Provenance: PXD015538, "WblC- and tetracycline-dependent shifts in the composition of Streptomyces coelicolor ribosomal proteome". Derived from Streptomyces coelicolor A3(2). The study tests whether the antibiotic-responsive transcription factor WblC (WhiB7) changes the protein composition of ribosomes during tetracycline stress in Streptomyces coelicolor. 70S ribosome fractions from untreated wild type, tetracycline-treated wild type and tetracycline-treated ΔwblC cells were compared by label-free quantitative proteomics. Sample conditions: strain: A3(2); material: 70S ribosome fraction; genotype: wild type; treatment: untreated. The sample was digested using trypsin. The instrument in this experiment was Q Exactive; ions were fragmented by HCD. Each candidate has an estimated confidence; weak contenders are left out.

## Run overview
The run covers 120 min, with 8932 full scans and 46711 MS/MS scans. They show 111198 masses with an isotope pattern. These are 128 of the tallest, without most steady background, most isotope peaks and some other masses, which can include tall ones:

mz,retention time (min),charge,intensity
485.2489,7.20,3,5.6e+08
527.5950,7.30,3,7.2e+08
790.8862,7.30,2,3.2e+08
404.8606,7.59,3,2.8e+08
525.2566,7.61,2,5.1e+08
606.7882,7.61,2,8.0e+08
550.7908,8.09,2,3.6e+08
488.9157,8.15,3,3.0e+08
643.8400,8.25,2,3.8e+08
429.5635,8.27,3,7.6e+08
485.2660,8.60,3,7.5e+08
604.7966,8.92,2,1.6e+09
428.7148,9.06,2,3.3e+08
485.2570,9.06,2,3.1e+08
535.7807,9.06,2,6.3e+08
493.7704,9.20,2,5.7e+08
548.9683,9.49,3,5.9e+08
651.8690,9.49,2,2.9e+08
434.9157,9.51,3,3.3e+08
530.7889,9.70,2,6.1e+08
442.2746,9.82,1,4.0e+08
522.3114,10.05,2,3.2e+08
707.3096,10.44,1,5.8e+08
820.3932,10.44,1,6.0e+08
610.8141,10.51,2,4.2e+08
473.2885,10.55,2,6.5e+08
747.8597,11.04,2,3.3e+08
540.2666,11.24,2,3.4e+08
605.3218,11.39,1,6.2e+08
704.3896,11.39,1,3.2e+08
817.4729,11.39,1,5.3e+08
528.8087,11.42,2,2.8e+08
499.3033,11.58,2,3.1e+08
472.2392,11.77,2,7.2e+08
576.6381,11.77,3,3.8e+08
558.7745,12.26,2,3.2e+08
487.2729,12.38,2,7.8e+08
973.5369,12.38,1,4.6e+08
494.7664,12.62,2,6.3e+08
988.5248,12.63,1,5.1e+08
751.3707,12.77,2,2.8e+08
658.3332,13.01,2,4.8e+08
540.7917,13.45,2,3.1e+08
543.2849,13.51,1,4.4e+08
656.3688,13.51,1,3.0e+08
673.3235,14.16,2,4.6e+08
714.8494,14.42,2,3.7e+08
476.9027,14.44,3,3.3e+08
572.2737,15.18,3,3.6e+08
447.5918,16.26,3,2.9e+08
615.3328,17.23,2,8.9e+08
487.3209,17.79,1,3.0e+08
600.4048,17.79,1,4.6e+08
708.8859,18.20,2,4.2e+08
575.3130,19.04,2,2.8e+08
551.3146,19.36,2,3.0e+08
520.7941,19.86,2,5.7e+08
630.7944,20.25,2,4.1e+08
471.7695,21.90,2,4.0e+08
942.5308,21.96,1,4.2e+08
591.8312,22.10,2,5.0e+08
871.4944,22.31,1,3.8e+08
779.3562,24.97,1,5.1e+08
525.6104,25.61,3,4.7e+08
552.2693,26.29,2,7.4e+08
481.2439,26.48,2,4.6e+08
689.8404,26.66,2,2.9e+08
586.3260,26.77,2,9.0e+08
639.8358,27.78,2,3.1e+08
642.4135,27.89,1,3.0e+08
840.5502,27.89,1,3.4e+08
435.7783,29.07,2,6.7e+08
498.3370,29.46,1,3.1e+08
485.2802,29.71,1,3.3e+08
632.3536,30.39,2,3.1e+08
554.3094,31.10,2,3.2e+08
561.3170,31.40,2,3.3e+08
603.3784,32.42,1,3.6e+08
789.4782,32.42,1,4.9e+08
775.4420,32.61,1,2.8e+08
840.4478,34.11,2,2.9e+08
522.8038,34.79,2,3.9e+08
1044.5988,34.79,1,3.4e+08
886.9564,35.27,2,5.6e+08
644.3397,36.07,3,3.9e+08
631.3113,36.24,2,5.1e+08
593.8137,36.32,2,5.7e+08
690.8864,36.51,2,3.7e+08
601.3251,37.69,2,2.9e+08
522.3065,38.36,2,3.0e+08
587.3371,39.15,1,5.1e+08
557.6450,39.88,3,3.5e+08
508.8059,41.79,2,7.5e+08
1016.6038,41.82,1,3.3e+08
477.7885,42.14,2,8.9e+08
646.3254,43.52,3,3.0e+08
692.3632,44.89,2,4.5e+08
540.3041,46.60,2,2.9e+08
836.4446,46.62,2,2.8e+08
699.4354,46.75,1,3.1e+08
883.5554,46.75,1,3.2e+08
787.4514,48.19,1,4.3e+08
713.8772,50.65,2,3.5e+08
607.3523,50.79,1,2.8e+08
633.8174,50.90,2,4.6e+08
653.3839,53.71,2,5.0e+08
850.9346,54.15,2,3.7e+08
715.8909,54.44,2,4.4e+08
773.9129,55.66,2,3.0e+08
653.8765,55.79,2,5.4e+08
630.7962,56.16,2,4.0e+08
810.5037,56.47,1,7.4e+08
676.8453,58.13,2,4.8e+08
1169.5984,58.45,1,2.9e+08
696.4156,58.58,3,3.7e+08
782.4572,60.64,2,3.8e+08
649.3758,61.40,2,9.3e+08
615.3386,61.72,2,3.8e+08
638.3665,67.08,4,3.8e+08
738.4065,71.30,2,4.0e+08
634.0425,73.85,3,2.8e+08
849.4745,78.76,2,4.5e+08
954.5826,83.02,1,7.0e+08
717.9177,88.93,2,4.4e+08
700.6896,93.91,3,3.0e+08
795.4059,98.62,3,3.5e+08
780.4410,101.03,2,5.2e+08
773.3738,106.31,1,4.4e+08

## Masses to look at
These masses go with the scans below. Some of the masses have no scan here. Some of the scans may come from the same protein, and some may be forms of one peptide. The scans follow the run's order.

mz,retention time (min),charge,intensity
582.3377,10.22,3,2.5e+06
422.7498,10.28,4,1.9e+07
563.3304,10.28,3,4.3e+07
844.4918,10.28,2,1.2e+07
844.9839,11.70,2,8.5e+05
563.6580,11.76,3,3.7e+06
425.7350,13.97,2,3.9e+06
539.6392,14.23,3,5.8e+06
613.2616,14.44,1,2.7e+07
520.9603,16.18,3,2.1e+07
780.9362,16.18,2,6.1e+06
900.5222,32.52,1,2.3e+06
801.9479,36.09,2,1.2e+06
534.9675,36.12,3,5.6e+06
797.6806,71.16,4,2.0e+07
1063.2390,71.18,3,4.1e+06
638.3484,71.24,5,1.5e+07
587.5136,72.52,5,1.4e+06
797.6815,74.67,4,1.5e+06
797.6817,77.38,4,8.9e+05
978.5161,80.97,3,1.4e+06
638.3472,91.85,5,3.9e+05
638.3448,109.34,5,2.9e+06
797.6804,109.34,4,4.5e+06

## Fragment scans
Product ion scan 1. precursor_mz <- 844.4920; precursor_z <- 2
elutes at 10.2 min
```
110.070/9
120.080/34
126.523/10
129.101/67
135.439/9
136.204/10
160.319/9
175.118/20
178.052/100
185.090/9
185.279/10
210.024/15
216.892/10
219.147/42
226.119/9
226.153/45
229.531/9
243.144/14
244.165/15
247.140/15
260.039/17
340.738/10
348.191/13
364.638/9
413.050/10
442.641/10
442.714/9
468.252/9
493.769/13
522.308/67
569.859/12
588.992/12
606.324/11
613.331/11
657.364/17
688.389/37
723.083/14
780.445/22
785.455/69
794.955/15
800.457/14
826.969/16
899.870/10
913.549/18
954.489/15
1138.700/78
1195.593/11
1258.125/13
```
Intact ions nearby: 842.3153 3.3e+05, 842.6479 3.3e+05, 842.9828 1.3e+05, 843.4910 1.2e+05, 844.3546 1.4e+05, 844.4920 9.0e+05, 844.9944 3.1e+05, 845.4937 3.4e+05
Peak annotations: 120.080 -> immonium F | 129.101 -> y1-H2O | 219.147 -> a2 | 247.140 -> b2 | 348.191 -> b3 | 569.859 -> y10++ | 785.455 -> y7 | 794.955 -> y14++ | 913.549 -> y8 | 1138.700 -> y10
Proposed sequence: VFTTTPKKPNSALRK, 90%
Source protein: Small ribosomal subunit protein uS12 (rpsL, P0A4A3)

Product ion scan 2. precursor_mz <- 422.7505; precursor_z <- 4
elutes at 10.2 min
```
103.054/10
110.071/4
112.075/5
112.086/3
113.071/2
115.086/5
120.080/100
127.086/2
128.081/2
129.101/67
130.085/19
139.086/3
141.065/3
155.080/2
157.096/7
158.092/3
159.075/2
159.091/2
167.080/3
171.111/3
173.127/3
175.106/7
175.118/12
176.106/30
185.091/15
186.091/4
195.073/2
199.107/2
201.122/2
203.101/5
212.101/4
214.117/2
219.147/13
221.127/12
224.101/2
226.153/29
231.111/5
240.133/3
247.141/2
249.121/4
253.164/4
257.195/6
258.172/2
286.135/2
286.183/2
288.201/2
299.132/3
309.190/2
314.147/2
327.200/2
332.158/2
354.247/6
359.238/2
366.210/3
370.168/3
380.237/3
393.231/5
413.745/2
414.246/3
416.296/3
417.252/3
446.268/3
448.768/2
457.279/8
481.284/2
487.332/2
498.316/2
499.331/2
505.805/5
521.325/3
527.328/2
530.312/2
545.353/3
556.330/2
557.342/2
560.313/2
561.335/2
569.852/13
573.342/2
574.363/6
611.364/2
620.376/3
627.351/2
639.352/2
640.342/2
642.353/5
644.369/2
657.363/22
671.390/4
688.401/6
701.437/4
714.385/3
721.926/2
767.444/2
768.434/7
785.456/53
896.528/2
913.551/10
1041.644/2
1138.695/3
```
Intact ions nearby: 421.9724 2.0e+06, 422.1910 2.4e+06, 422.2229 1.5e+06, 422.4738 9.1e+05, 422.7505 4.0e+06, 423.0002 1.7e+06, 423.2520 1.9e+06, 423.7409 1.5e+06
Same neutral mass as scan 1, at another charge and at about the same time. Recurring here: that scan's b2, y7, y8, y10 and y10++.
Peak annotations: 112.086 -> immonium R-NH3 | 120.080 -> immonium F | 129.101 -> y1-H2O | 130.085 -> y1-NH3 | 141.065 -> int SA-H2O | 159.075 -> int SA | 171.111 -> int TP-CO | 175.106 -> int TT-CO | 185.091 -> int TT-H2O | 199.107 -> int TP | 203.101 -> int TT | 212.101 -> int PN | 219.147 -> a2 | 221.127 -> int FT-CO | 226.153 -> int PK | 231.111 -> int FT-H2O | 247.141 -> b2 | 249.121 -> int FT | 257.195 -> int KK | 286.183 -> y2-NH3 | 299.132 -> int PNS | 309.190 -> int TPK-H2O | 327.200 -> int TPK | 354.247 -> int PKK | 370.168 -> int PNSA | 380.237 -> y10+++ | 393.231 -> y7++ | 416.296 -> y3 | 448.768 -> y8-NH3++ | 457.279 -> y8++ | 481.284 -> y13+++ | 487.332 -> y4 | 521.325 -> y9++ | 530.312 -> y14+++ | 557.342 -> y5-NH3 | 561.335 -> y10-NH3++ | 569.852 -> y10++ | 574.363 -> y5 | 611.364 -> y11-H2O++ | 620.376 -> y11++ | 639.352 -> int PNSALR | 688.401 -> y6 | 767.444 -> y7-H2O | 768.434 -> y7-NH3 | 785.456 -> y7 | 896.528 -> y8-NH3 | 913.551 -> y8 | 1041.644 -> y9 | 1138.695 -> y10
Proposed sequence: VFTTTPKKPNSALRK, 99%
Source protein: Small ribosomal subunit protein uS12 (rpsL, P0A4A3)

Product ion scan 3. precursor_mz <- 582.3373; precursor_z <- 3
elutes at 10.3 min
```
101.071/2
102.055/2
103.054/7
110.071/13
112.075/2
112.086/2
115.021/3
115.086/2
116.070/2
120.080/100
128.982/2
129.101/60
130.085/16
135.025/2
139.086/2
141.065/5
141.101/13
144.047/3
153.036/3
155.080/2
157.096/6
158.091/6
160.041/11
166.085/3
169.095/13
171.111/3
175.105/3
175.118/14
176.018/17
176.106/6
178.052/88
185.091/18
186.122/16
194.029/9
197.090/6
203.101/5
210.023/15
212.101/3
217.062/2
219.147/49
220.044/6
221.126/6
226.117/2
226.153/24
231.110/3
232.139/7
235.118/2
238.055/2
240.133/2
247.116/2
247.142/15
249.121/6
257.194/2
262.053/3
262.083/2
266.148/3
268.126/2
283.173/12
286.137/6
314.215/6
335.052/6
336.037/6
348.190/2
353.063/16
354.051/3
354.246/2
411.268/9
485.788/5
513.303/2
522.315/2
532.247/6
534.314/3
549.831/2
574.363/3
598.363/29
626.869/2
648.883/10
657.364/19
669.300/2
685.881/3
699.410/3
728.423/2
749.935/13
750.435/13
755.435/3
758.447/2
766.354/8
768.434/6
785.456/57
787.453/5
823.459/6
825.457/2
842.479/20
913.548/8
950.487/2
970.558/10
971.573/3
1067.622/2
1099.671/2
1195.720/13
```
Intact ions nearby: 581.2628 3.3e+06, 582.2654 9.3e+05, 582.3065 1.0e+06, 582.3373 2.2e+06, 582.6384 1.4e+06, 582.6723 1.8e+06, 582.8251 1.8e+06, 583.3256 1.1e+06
Against scan 2, the neutral mass is about 57.02 Da heavier. Recurring here: that scan's b2, y5 and y7. Moved by the same mass, divided by the ion's charge: that scan's y8 to 970.558, y8++ to 485.788, y9++ to 549.831, y10 to 1195.720, y10++ to 598.363.
Peak annotations: 112.086 -> immonium R-NH3 | 120.080 -> immonium F | 129.101 -> y1-H2O | 130.085 -> y1-NH3 | 219.147 -> a2 | 247.142 -> b2 | 348.190 -> b3 | 411.268 -> int PKK(cam) | 485.788 -> y8++ | 549.831 -> y9++ | 574.363 -> y5 | 598.363 -> y10++ | 648.883 -> y11++ | 699.410 -> y12++ | 749.935 -> y13++ | 750.435 -> y13++ M+1 | 768.434 -> y7-NH3 | 785.456 -> y7 | 823.459 -> y14++ | 970.558 -> y8 | 1195.720 -> y10
Proposed sequence: VFTTTPKK(cam)PNSALRK, 55%; VFTTTPK(cam)KPNSALRK, 15%
Positional isomers that this scan does not fully resolve.
Source protein: Small ribosomal subunit protein uS12 (rpsL, P0A4A3), if the peptide is right

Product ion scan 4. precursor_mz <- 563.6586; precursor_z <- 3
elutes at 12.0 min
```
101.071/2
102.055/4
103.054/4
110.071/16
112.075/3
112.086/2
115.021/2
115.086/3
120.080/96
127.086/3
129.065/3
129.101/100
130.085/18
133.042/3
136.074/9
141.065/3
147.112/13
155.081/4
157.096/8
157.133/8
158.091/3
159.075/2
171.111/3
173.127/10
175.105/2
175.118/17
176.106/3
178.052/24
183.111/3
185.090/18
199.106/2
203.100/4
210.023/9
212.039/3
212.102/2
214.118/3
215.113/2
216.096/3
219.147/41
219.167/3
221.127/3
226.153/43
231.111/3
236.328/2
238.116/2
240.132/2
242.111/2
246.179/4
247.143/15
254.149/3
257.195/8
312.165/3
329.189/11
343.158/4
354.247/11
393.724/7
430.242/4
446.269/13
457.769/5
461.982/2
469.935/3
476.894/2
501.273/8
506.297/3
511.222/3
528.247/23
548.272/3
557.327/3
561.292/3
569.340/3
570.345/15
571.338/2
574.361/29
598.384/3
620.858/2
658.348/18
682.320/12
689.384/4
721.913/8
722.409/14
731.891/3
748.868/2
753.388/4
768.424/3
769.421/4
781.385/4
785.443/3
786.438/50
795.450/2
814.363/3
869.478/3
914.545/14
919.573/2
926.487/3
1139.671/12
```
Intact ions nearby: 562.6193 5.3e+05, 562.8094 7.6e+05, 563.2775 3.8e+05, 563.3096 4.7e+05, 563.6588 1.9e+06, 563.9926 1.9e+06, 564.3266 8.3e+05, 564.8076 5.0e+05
Against scan 2, this peptide measures about 0.98 Da heavier. Recurring here: scan 2's b2 and y5. Moved by the same mass, divided by the ion's charge: scan 2's y6 to 689.384, y7 to 786.438, y7++ to 393.724, y8 to 914.545, y8++ to 457.769.
Peak annotations: 112.086 -> immonium R-NH3 | 120.080 -> immonium F | 129.101 -> y1-H2O | 130.085 -> y1-NH3 | 147.112 -> y1 | 219.147 -> a2 | 247.143 -> b2 | 354.247 -> int PKK | 393.724 -> y7++ | 457.769 -> y8++ | 557.327 -> y5-NH3 | 570.345 -> y10++ | 574.361 -> y5 | 620.858 -> y11++ | 689.384 -> y6 | 721.913 -> y13++ | 722.409 -> y13++ M+1 | 768.424 -> y7-H2O | 769.421 -> y7-NH3 | 786.438 -> y7 | 795.450 -> y14++ | 914.545 -> y8 | 1139.671 -> y10
Proposed sequence: VFTTTPKKPN(deam)SALRK, 98%
Source protein: Small ribosomal subunit protein uS12 (rpsL, P0A4A3)

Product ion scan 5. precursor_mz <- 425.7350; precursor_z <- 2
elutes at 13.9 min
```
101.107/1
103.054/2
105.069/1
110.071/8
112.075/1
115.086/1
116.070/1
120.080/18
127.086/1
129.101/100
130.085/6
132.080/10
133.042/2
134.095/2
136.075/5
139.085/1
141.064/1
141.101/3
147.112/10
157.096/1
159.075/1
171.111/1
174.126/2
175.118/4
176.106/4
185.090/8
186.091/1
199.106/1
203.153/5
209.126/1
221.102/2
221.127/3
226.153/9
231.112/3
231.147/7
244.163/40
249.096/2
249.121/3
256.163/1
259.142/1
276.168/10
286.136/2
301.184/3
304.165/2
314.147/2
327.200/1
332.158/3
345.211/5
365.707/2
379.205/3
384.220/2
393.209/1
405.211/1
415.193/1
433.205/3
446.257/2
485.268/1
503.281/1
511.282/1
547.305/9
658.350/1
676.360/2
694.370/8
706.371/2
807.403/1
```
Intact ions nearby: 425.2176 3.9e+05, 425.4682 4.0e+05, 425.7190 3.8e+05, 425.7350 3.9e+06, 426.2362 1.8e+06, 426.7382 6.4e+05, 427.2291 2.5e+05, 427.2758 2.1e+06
Peak annotations: 101.107 -> immonium K | 120.080 -> immonium F | 129.101 -> a1 | 130.085 -> y1-NH3 | 147.112 -> y1 | 157.096 -> b1 | 171.111 -> int TP-CO | 199.106 -> int TP | 221.127 -> int FT-CO | 226.153 -> y2-H2O | 231.112 -> int FT-H2O | 244.163 -> y2 | 249.121 -> int FT | 276.168 -> a2 | 304.165 -> b2 | 327.200 -> y3-H2O | 345.211 -> y3 | 405.211 -> b3 | 446.257 -> y4 | 547.305 -> y5 | 676.360 -> y6-H2O | 694.370 -> y6
Proposed sequence: (cam)-VFTTTPK, 90%
Source protein: Small ribosomal subunit protein uS12 (rpsL, P0A4A3)

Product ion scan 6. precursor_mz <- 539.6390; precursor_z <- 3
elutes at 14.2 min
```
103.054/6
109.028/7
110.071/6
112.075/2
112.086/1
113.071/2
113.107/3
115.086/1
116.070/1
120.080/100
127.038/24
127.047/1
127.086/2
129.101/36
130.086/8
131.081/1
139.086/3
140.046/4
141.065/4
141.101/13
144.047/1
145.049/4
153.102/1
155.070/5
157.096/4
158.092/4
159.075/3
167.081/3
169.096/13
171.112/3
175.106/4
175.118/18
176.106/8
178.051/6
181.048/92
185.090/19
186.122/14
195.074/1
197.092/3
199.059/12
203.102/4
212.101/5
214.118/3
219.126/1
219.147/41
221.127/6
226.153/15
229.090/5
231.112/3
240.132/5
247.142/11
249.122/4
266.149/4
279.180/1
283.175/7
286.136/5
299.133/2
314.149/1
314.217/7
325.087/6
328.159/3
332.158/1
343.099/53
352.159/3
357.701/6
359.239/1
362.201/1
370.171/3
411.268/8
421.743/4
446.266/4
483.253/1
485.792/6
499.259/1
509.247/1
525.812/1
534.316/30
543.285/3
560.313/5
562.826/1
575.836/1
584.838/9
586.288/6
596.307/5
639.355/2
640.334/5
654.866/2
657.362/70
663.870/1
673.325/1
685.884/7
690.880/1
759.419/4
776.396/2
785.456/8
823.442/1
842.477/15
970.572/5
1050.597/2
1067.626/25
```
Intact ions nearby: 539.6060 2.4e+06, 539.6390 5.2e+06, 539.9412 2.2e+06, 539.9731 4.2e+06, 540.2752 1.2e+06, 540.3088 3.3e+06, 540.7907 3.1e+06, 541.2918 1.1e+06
Relative to scan 1, the neutral mass is about 71.07 Da lighter. The peaks in common include scan 1's b2. Shifted by that mass, divided by the ion's charge: scan 1's y8 to 842.477 (y7 here), y10 to 1067.626 (y9 here), y10++ to 534.316 (y9++ here), y14++ to 759.419 (y13++ here).
Peak annotations: 112.086 -> immonium R-NH3 | 120.080 -> immonium F | 131.081 -> int SA-CO | 141.065 -> int SA-H2O | 158.092 -> y1-NH3 | 159.075 -> int SA | 175.106 -> int TT-CO | 175.118 -> y1 | 185.090 -> int TT-H2O | 203.102 -> int TT | 212.101 -> int PN | 219.147 -> a2 | 221.127 -> int FT-CO | 226.153 -> int PK | 231.112 -> int FT-H2O | 247.142 -> b2 | 249.122 -> int FT | 283.175 -> int K(cam)P | 299.133 -> int PNS | 314.217 -> int KK(cam) | 359.239 -> y3 | 370.171 -> int PNSA | 411.268 -> int PKK(cam) | 421.743 -> y7++ | 446.266 -> y4 | 483.253 -> int PNSAL | 485.792 -> y8++ | 534.316 -> y9++ | 543.285 -> y5-NH3 | 560.313 -> y5 | 575.836 -> y10-H2O++ | 584.838 -> y10++ | 639.355 -> y6-H2O | 640.334 -> y6-NH3 | 657.362 -> y6 | 685.884 -> y12++ | 759.419 -> y13++ | 842.477 -> y7 | 970.572 -> y8 | 1050.597 -> y9-NH3 | 1067.626 -> y9
Proposed sequence: VFTTTPKK(cam)PNSALR, 70%
Source protein: Small ribosomal subunit protein uS12 (rpsL, P0A4A3), if the peptide is right

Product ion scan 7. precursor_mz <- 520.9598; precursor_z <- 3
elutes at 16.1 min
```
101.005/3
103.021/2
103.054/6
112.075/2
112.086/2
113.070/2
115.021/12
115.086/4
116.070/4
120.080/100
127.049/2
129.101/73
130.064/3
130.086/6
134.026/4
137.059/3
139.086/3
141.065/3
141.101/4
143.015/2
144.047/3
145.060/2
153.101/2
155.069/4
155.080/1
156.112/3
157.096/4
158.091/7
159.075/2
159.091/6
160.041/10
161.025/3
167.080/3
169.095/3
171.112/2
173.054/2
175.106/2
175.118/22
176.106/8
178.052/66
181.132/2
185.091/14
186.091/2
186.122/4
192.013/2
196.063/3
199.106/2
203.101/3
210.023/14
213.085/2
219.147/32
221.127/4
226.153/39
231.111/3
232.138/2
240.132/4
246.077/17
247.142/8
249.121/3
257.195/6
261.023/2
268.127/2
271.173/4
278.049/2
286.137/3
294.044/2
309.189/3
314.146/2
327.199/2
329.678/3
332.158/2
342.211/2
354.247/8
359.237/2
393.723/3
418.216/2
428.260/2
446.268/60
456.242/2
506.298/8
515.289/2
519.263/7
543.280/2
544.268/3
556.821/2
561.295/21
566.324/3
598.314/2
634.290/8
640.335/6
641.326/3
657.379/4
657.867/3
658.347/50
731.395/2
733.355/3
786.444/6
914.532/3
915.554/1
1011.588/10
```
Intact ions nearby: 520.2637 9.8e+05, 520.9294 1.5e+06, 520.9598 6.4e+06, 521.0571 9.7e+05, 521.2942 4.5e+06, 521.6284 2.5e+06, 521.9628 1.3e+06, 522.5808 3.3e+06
Against scan 4, the neutral mass is about 128.10 Da lighter. Recurring here: scan 4's b2. Moved by the same mass, divided by the ion's charge: scan 4's y5 to 446.268 (y4 here), y6 to 561.295 (y5 here), y7 to 658.347 (y6 here), y7++ to 329.678 (y6++ here), y8 to 786.444 (y7 here).
Peak annotations: 112.086 -> immonium R-NH3 | 120.080 -> immonium F | 141.065 -> int SA-H2O | 158.091 -> y1-NH3 | 159.075 -> int SA | 171.112 -> int TP-CO | 175.106 -> int TT-CO | 175.118 -> y1 | 185.091 -> int PN(deam)-CO | 199.106 -> int TP | 203.101 -> int TT | 213.085 -> int PN(deam) | 219.147 -> a2 | 221.127 -> int FT-CO | 226.153 -> int PK | 231.111 -> int FT-H2O | 247.142 -> b2 | 249.121 -> int FT | 257.195 -> int KK | 271.173 -> y2-NH3 | 309.189 -> int TPK-H2O | 327.199 -> int TPK | 329.678 -> y6++ | 342.211 -> y3-NH3 | 354.247 -> int PKK | 359.237 -> y3 | 393.723 -> y7++ | 428.260 -> y4-H2O | 446.268 -> y4 | 506.298 -> y9++ | 515.289 -> precursor-NH3+++ | 543.280 -> y5-H2O | 544.268 -> y5-NH3 | 556.821 -> y10++ | 561.295 -> y5 | 566.324 -> int PKKPN(deam) | 640.335 -> y6-H2O | 641.326 -> y6-NH3 | 657.867 -> y12++ | 658.347 -> y6 | 731.395 -> y13++ | 786.444 -> y7 | 914.532 -> y8 | 1011.588 -> y9
Proposed sequence: VFTTTPKKPN(deam)SALR, 99%
Source protein: Small ribosomal subunit protein uS12 (rpsL, P0A4A3)

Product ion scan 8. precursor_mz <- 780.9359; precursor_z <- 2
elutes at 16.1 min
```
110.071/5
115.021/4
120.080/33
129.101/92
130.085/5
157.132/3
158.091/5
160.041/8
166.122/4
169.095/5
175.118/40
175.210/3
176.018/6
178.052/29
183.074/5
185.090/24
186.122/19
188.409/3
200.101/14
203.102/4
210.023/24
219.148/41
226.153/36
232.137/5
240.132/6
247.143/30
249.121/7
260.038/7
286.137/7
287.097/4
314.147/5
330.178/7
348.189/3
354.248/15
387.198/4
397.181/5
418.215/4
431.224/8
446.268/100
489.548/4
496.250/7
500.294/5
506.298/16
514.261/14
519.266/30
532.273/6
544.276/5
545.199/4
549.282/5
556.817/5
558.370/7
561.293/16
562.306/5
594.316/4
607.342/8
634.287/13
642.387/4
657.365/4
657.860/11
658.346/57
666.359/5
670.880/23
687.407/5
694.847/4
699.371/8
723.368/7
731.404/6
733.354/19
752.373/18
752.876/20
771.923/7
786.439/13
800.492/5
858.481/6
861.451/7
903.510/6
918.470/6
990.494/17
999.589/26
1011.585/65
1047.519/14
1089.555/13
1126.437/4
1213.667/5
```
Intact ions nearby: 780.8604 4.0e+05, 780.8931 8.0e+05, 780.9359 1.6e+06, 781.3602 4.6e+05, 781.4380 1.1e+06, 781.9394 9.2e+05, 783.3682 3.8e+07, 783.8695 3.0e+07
Same neutral mass as scan 7, at another charge and at about the same time. Recurring here: that scan's y5, y6, y7, y9, y9++, y10++, y12++ and y13++.
Peak annotations: 120.080 -> immonium F | 158.091 -> y1-NH3 | 175.118 -> y1 | 185.090 -> int TT-H2O | 203.102 -> int TT | 219.148 -> a2 | 226.153 -> int PK | 247.143 -> b2 | 249.121 -> int FT | 330.178 -> b3-H2O | 348.189 -> b3 | 354.248 -> int PKK | 431.224 -> b4-H2O | 446.268 -> y4 | 506.298 -> y9++ | 532.273 -> b5-H2O | 544.276 -> y5-NH3 | 556.817 -> y10++ | 561.293 -> y5 | 607.342 -> y11++ | 657.860 -> y12++ | 658.346 -> y6 | 731.404 -> y13++ | 771.923 -> precursor-H2O++ | 786.439 -> y7 | 903.510 -> b8 | 1011.585 -> y9 | 1213.667 -> y11
Proposed sequence: VFTTTPKKPN(deam)SALR, 99%
Source protein: Small ribosomal subunit protein uS12 (rpsL, P0A4A3)

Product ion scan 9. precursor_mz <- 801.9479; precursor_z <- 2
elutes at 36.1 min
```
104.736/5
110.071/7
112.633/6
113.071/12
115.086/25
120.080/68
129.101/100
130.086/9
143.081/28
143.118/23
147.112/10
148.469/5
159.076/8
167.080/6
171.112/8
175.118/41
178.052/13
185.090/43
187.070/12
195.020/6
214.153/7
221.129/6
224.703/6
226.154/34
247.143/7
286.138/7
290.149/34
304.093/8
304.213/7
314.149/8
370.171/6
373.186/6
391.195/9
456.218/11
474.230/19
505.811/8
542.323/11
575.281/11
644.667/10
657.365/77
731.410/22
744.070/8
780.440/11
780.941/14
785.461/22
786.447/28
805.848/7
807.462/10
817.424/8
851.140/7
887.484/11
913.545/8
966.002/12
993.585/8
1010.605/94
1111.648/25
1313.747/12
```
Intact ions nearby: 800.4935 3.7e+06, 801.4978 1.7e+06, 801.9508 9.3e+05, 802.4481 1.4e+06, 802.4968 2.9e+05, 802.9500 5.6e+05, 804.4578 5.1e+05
Peak annotations: 115.086 -> a1 | 120.080 -> immonium F | 143.081 -> b1 | 159.076 -> int SA | 175.118 -> y1 | 226.154 -> int PK | 290.149 -> b2 | 370.171 -> int PNSA | 373.186 -> b3-H2O | 391.195 -> b3 | 474.230 -> b4-H2O | 505.811 -> y9++ | 575.281 -> b5-H2O | 657.365 -> y6 | 785.461 -> y7 | 913.545 -> y8 | 993.585 -> y9-NH3 | 1010.605 -> y9 | 1111.648 -> y10 | 1313.747 -> y12
Proposed sequence: (carb)-VFTTTPKKPNSALR, 90%
Source protein: Small ribosomal subunit protein uS12 (rpsL, P0A4A3)

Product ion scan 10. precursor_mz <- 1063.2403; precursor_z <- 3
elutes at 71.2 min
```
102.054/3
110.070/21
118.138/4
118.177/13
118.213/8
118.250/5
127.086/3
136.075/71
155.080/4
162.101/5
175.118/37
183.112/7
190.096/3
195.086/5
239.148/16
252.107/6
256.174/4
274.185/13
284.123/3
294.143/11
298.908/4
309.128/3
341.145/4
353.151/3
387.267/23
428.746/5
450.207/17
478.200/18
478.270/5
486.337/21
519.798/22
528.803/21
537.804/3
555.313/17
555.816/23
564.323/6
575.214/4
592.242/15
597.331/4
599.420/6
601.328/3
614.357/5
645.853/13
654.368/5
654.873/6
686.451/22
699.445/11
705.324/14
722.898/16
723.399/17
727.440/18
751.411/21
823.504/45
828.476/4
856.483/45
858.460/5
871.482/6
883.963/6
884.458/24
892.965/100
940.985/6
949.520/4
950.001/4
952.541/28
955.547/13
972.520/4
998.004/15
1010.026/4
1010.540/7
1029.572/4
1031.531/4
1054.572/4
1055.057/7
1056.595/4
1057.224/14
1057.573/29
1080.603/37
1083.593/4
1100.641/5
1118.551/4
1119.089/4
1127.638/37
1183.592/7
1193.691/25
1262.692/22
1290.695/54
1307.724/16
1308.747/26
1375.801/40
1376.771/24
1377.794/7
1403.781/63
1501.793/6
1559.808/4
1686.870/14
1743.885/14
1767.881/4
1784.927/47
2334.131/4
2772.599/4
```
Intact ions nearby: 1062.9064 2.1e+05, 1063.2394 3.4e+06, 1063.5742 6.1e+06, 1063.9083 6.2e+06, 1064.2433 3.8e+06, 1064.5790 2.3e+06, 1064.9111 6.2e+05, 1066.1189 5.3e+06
Peak annotations: 102.054 -> immonium E | 110.070 -> immonium H | 127.086 -> int PG-CO | 136.075 -> immonium Y | 155.080 -> int PG | 175.118 -> y1 | 195.086 -> int GH | 239.148 -> b2-NH3 | 252.107 -> int HN | 256.174 -> b2 | 274.185 -> y2 | 284.123 -> int PGE | 309.128 -> int GHN | 341.145 -> int PGEG | 387.267 -> y3 | 428.746 -> b8++ | 478.200 -> int PGEGH | 486.337 -> y4 | 519.798 -> b10-H2O++ | 528.803 -> b10++ | 555.313 -> b11-H2O++ | 564.323 -> b11++ | 592.242 -> int PGEGHN | 597.331 -> b6-NH3 | 599.420 -> y5 | 614.357 -> b6 | 645.853 -> b12++ | 654.368 -> y11++ | 654.873 -> y11++ M+1 | 686.451 -> y6 | 699.445 -> a7 | 722.898 -> y12++ | 723.399 -> y12++ M+1 | 727.440 -> b7 | 751.411 -> y13++ | 823.504 -> y7 | 856.483 -> b8 | 883.963 -> y16-H2O++ | 884.458 -> y16-NH3++ | 892.965 -> y16++ | 940.985 -> b18++ | 949.520 -> y17++ | 952.541 -> y8 | 955.547 -> b9 | 998.004 -> b19++ | 1056.595 -> b10 | 1057.224 -> precursor-H2O+++ | 1057.573 -> precursor-NH3+++ | 1080.603 -> y9 | 1127.638 -> b11 | 1193.691 -> y10 | 1290.695 -> b12 | 1307.724 -> y11 | 1403.781 -> b13 | 1501.793 -> y13 | 1767.881 -> y16-NH3 | 1784.927 -> y16
Proposed sequence: VRLTSGIEVTAYIPGEGHNLQEHSIVLVR, 99%
Source protein: Small ribosomal subunit protein uS12 (rpsL, P0A4A3)

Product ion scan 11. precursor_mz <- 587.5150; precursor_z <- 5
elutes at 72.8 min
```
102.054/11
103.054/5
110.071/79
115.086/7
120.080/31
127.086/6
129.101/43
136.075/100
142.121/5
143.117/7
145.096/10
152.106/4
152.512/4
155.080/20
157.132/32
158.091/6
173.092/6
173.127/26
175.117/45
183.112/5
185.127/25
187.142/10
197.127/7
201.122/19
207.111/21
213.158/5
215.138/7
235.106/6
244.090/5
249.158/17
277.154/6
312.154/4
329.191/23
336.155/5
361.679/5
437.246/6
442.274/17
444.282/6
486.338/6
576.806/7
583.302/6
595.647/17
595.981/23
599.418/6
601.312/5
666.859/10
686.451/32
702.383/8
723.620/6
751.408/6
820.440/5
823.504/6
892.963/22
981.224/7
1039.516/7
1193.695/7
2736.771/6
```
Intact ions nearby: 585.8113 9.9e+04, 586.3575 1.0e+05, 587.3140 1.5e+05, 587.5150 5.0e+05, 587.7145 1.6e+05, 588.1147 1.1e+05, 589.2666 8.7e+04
Peak annotations: 102.054 -> immonium E | 110.071 -> immonium H | 127.086 -> int PG-CO | 136.075 -> immonium Y | 145.096 -> int TA-CO | 155.080 -> int PG | 158.091 -> y1-NH3 | 173.092 -> int TA | 173.127 -> int VT-CO | 175.117 -> y1 | 183.112 -> int VT-H2O | 187.142 -> a2 | 197.127 -> b2-H2O | 201.122 -> int VT | 207.111 -> int AY-CO | 213.158 -> int IV | 215.138 -> b2 | 235.106 -> int AY | 244.090 -> int GEG | 249.158 -> int YI-CO | 277.154 -> int YI | 336.155 -> int TAY | 437.246 -> int HSIV | 486.338 -> y4 | 583.302 -> b6-H2O | 595.647 -> y16+++ | 595.981 -> y16+++ M+1 | 599.418 -> y5 | 601.312 -> b6 | 686.451 -> y6 | 751.408 -> y13++ | 823.504 -> y7 | 892.963 -> y16++ | 1193.695 -> y10
Proposed sequence: LTSGIEVTAYIPGEGHNLQEHSIVLVR with an M+1 precursor, 90%
Source protein: Small ribosomal subunit protein uS12 (rpsL, P0A4A3)

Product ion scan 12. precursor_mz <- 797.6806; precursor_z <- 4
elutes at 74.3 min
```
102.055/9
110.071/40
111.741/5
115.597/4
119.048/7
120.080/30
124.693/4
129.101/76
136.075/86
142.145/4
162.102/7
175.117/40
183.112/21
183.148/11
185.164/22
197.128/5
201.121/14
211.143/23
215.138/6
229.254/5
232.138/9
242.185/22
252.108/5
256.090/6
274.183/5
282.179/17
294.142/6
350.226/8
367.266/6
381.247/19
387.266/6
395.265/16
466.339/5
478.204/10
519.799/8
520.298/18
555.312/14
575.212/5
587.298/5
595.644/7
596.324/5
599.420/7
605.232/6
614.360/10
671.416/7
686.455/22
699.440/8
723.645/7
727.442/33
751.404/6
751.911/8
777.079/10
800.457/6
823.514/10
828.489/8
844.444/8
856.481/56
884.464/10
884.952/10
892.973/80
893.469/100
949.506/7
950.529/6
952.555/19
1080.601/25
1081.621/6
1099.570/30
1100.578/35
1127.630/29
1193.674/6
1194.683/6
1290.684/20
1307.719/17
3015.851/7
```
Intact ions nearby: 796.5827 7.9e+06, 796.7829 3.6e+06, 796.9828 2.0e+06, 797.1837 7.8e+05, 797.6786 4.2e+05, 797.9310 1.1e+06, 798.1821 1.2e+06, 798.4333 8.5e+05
The same neutral mass as scan 10, at another charge, but 3 min later. Recurring here: that scan's y7, y8, y9, y10, y11, y13++, y16++ and y17++.
Peak annotations: 102.055 -> immonium E | 110.071 -> immonium H | 120.080 -> b2-NH3++ | 136.075 -> immonium Y | 175.117 -> y1 | 183.112 -> int VT-H2O | 183.148 -> int IP-CO | 197.128 -> int LT-H2O | 201.121 -> int VT | 211.143 -> int IP | 215.138 -> int LT | 252.108 -> int HN | 274.183 -> y2 | 387.266 -> y3 | 519.799 -> b10-H2O++ | 520.298 -> b10-NH3++ | 555.312 -> b11-H2O++ | 595.644 -> y16+++ | 599.420 -> y5 | 614.360 -> b6 | 686.455 -> y6 | 699.440 -> a7 | 727.442 -> b7 | 751.404 -> y13++ | 751.911 -> y13++ M+1 | 823.514 -> y7 | 828.489 -> a8 | 844.444 -> y15++ | 856.481 -> b8 | 884.464 -> y16-NH3++ | 892.973 -> y16++ | 893.469 -> y16++ M+1 | 949.506 -> y17++ | 952.555 -> y8 | 1080.601 -> y9 | 1127.630 -> b11 | 1193.674 -> y10 | 1194.683 -> y10 M+1 | 1290.684 -> b12 | 1307.719 -> y11
Proposed sequence: VRLTSGIEVTAYIPGEGHNLQEHSIVLVR, 99%
Source protein: Small ribosomal subunit protein uS12 (rpsL, P0A4A3)

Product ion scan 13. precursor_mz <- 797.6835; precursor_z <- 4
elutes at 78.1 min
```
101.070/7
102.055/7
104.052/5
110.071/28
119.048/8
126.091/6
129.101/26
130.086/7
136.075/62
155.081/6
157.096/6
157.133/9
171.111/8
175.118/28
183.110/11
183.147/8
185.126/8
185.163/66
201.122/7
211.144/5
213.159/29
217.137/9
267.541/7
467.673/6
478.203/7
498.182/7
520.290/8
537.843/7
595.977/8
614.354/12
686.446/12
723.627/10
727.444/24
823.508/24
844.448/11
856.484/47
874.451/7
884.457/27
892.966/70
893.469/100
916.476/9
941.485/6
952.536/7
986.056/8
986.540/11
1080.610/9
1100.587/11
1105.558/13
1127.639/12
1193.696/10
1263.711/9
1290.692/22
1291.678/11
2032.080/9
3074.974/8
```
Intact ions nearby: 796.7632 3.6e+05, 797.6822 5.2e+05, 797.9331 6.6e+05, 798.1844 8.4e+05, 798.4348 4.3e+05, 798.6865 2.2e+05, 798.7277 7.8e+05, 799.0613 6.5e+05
The same neutral mass as scan 10, at another charge, but 7 min later. Recurring here: scan 10's b12, y1, y6, y7, y8, y9, y10 and y16++.
Peak annotations: 101.070 -> immonium Q | 102.055 -> immonium E | 110.071 -> immonium H | 136.075 -> immonium Y | 155.081 -> int PG | 171.111 -> int GI | 175.118 -> y1 | 183.110 -> int VT-H2O | 183.147 -> int IP-CO | 185.163 -> int IV-CO | 201.122 -> int VT | 211.144 -> int IP | 213.159 -> int IV | 478.203 -> int PGEGH | 520.290 -> b10-NH3++ | 614.354 -> b6 | 686.446 -> y6 | 727.444 -> b7 | 823.508 -> y7 | 844.448 -> y15++ | 856.484 -> b8 | 884.457 -> y16-NH3++ | 892.966 -> y16++ | 893.469 -> y16++ M+1 | 952.536 -> y8 | 1080.610 -> y9 | 1127.639 -> b11 | 1193.696 -> y10 | 1290.692 -> b12
Proposed sequence: VRLTSGIEVTAYIPGEGHNLQEHSIVLVR, 90%
Source protein: Small ribosomal subunit protein uS12 (rpsL, P0A4A3)

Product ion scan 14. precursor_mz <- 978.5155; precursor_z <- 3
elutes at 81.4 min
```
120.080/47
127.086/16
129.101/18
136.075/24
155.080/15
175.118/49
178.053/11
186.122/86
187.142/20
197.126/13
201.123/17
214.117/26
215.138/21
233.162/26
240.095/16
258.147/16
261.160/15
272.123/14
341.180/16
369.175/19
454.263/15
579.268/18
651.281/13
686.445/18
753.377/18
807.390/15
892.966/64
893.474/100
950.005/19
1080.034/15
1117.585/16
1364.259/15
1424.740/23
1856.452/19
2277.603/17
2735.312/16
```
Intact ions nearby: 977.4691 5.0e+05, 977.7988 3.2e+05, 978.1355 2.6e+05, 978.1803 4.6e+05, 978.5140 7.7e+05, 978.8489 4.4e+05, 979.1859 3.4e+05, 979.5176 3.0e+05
Peak annotations: 136.075 -> immonium Y | 175.118 -> y1 | 187.142 -> a2 | 197.126 -> b2-H2O | 215.138 -> b2 | 341.180 -> b4-H2O | 454.263 -> b5-H2O | 686.445 -> y6 | 893.474 -> y16++ | 950.005 -> y17++ | 1117.585 -> y20++
Proposed sequence: LTSGIEVTAYIPGEGHN(deam)LQEHSIVLVR, 35%; LTSGIEVTAYIPGEGHNLQ(deam)EHSIVLVR, 15%
Positional isomers that this scan does not fully resolve.
Source protein: Small ribosomal subunit protein uS12 (rpsL, P0A4A3), if the peptide is right

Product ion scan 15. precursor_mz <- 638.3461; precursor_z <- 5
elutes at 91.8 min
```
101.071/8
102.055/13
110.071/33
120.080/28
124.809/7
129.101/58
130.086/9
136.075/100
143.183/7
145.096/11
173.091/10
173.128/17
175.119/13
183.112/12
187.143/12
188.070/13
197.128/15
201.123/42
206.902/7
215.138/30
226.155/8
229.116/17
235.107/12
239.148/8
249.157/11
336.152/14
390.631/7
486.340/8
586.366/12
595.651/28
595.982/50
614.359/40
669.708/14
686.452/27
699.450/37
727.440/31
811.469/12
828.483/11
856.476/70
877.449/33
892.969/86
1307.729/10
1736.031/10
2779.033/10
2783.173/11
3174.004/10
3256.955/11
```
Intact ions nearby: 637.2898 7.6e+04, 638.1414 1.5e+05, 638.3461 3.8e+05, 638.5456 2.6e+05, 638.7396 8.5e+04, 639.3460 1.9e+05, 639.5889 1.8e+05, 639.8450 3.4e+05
Same neutral mass as scan 12, in a different charge state, but 18 min later. Shared peaks include that scan's b6, b7, b8, y1, y6, y11, y16++ and y16+++.
Peak annotations: 101.071 -> immonium Q | 102.055 -> immonium E | 110.071 -> immonium H | 120.080 -> b2-NH3++ | 136.075 -> immonium Y | 145.096 -> int TA-CO | 173.091 -> int TA | 173.128 -> int VT-CO | 175.119 -> y1 | 183.112 -> int VT-H2O | 187.143 -> int LT-CO | 197.128 -> int LT-H2O | 201.123 -> int VT | 215.138 -> int LT | 229.116 -> int EV | 235.107 -> int AY | 239.148 -> b2-NH3 | 336.152 -> int TAY | 486.340 -> y4 | 586.366 -> a6 | 595.651 -> y16+++ | 595.982 -> y16+++ M+1 | 614.359 -> b6 | 686.452 -> y6 | 699.450 -> a7 | 727.440 -> b7 | 856.476 -> b8 | 892.969 -> y16++ | 1307.729 -> y11
Proposed sequence: VRLTSGIEVTAYIPGEGHNLQEHSIVLVR, 90%
Source protein: Small ribosomal subunit protein uS12 (rpsL, P0A4A3)

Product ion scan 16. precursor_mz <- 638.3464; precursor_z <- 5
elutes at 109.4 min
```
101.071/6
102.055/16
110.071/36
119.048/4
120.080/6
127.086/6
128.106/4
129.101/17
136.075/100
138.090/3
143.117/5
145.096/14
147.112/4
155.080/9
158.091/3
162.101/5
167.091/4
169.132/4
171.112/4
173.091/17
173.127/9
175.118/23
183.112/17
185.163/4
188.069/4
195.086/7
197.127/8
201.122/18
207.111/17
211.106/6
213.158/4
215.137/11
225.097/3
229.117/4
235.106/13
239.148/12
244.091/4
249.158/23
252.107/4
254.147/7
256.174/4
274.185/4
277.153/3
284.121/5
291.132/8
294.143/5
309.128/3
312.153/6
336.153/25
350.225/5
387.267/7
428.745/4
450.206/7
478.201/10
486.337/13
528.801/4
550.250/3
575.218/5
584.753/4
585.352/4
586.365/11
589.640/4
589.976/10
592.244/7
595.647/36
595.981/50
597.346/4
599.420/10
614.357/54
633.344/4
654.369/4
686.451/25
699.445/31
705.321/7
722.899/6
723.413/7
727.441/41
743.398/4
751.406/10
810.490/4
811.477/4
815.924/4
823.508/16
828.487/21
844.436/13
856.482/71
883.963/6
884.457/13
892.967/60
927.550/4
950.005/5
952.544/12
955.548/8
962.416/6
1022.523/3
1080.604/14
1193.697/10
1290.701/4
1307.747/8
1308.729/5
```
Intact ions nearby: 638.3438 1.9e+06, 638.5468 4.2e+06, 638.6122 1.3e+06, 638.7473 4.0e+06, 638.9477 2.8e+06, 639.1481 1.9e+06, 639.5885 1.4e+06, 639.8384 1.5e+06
The same precursor as scan 15, but 18 min later. The peaks in common include scan 15's b6, b7, b8, y1, y4, y6, y16++ and y16+++.
Peak annotations: 101.071 -> immonium Q | 102.055 -> immonium E | 110.071 -> immonium H | 120.080 -> b2-NH3++ | 127.086 -> int PG-CO | 136.075 -> immonium Y | 143.117 -> int GI-CO | 145.096 -> int TA-CO | 155.080 -> int PG | 158.091 -> y1-NH3 | 167.091 -> int GH-CO | 171.112 -> int GI | 173.091 -> int TA | 173.127 -> int VT-CO | 175.118 -> y1 | 183.112 -> int VT-H2O | 185.163 -> int IV-CO | 195.086 -> int GH | 197.127 -> int LT-H2O | 201.122 -> int VT | 207.111 -> int AY-CO | 211.106 -> int EV-H2O | 213.158 -> int IV | 215.137 -> int LT | 225.097 -> int HS | 229.117 -> int EV | 235.106 -> int AY | 239.148 -> b2-NH3 | 244.091 -> int GEG | 249.158 -> int YI-CO | 252.107 -> int HN | 256.174 -> b2 | 274.185 -> y2 | 277.153 -> int YI | 284.121 -> int PGE | 309.128 -> int GHN | 336.153 -> int TAY | 387.267 -> y3 | 428.745 -> b8++ | 478.201 -> int PGEGH | 486.337 -> y4 | 528.801 -> b10++ | 586.365 -> a6 | 592.244 -> int PGEGHN | 595.647 -> y16+++ | 595.981 -> y16+++ M+1 | 597.346 -> y10++ | 599.420 -> y5 | 614.357 -> b6 | 633.344 -> y17+++ | 654.369 -> y11++ | 686.451 -> y6 | 699.445 -> a7 | 722.899 -> y12++ | 727.441 -> b7 | 751.406 -> y13++ | 815.924 -> y14++ | 823.508 -> y7 | 828.487 -> a8 | 844.436 -> y15++ | 856.482 -> b8 | 883.963 -> y16-H2O++ | 884.457 -> y16-NH3++ | 892.967 -> y16++ | 927.550 -> a9 | 952.544 -> y8 | 955.548 -> b9 | 1022.523 -> y18-NH3++ | 1080.604 -> y9 | 1193.697 -> y10 | 1290.701 -> b12
Proposed sequence: VRLTSGIEVTAYIPGEGHNLQEHSIVLVR, 99%
Source protein: Small ribosomal subunit protein uS12 (rpsL, P0A4A3)

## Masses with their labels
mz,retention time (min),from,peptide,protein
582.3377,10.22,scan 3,VFTTTPKK(cam)PNSALRK (uncertain),"rpsL, if the peptide is right"
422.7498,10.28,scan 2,VFTTTPKKPNSALRK,rpsL
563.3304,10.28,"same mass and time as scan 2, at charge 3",VFTTTPKKPNSALRK,rpsL
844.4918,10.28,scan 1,VFTTTPKKPNSALRK,rpsL
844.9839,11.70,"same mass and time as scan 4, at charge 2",VFTTTPKKPN(deam)SALRK,rpsL
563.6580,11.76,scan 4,VFTTTPKKPN(deam)SALRK,rpsL
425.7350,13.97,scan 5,(cam)-VFTTTPK,rpsL
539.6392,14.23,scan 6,VFTTTPKK(cam)PNSALR (uncertain),"rpsL, if the peptide is right"
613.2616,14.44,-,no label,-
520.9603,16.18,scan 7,VFTTTPKKPN(deam)SALR,rpsL
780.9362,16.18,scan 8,VFTTTPKKPN(deam)SALR,rpsL
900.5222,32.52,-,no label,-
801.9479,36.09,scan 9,(carb)-VFTTTPKKPNSALR,rpsL
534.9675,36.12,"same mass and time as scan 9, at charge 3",(carb)-VFTTTPKKPNSALR,rpsL
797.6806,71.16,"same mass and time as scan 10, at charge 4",VRLTSGIEVTAYIPGEGHNLQEHSIVLVR,rpsL
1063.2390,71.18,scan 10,VRLTSGIEVTAYIPGEGHNLQEHSIVLVR,rpsL
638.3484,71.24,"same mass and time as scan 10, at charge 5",VRLTSGIEVTAYIPGEGHNLQEHSIVLVR,rpsL
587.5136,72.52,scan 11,LTSGIEVTAYIPGEGHNLQEHSIVLVR with an M+1 precursor,rpsL
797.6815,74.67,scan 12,VRLTSGIEVTAYIPGEGHNLQEHSIVLVR,rpsL
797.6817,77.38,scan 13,VRLTSGIEVTAYIPGEGHNLQEHSIVLVR,rpsL
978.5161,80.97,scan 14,LTSGIEVTAYIPGEGHN(deam)LQEHSIVLVR (only a guess),"rpsL, if the peptide is right"
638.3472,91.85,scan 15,VRLTSGIEVTAYIPGEGHNLQEHSIVLVR,rpsL
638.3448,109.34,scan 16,VRLTSGIEVTAYIPGEGHNLQEHSIVLVR,rpsL
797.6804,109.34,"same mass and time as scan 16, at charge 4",VRLTSGIEVTAYIPGEGHNLQEHSIVLVR,rpsL

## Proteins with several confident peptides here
- Scans 1, 2, 4, 5, 7, 8, 9, 10, 11, 12, 13, 15 and 16: 5 peptides of Small ribosomal subunit protein uS12 (rpsL, P0A4A3). These scans cover residues 37-51 and 55-83 of its 123 residues. Scans 3, 6 and 14 may belong here too.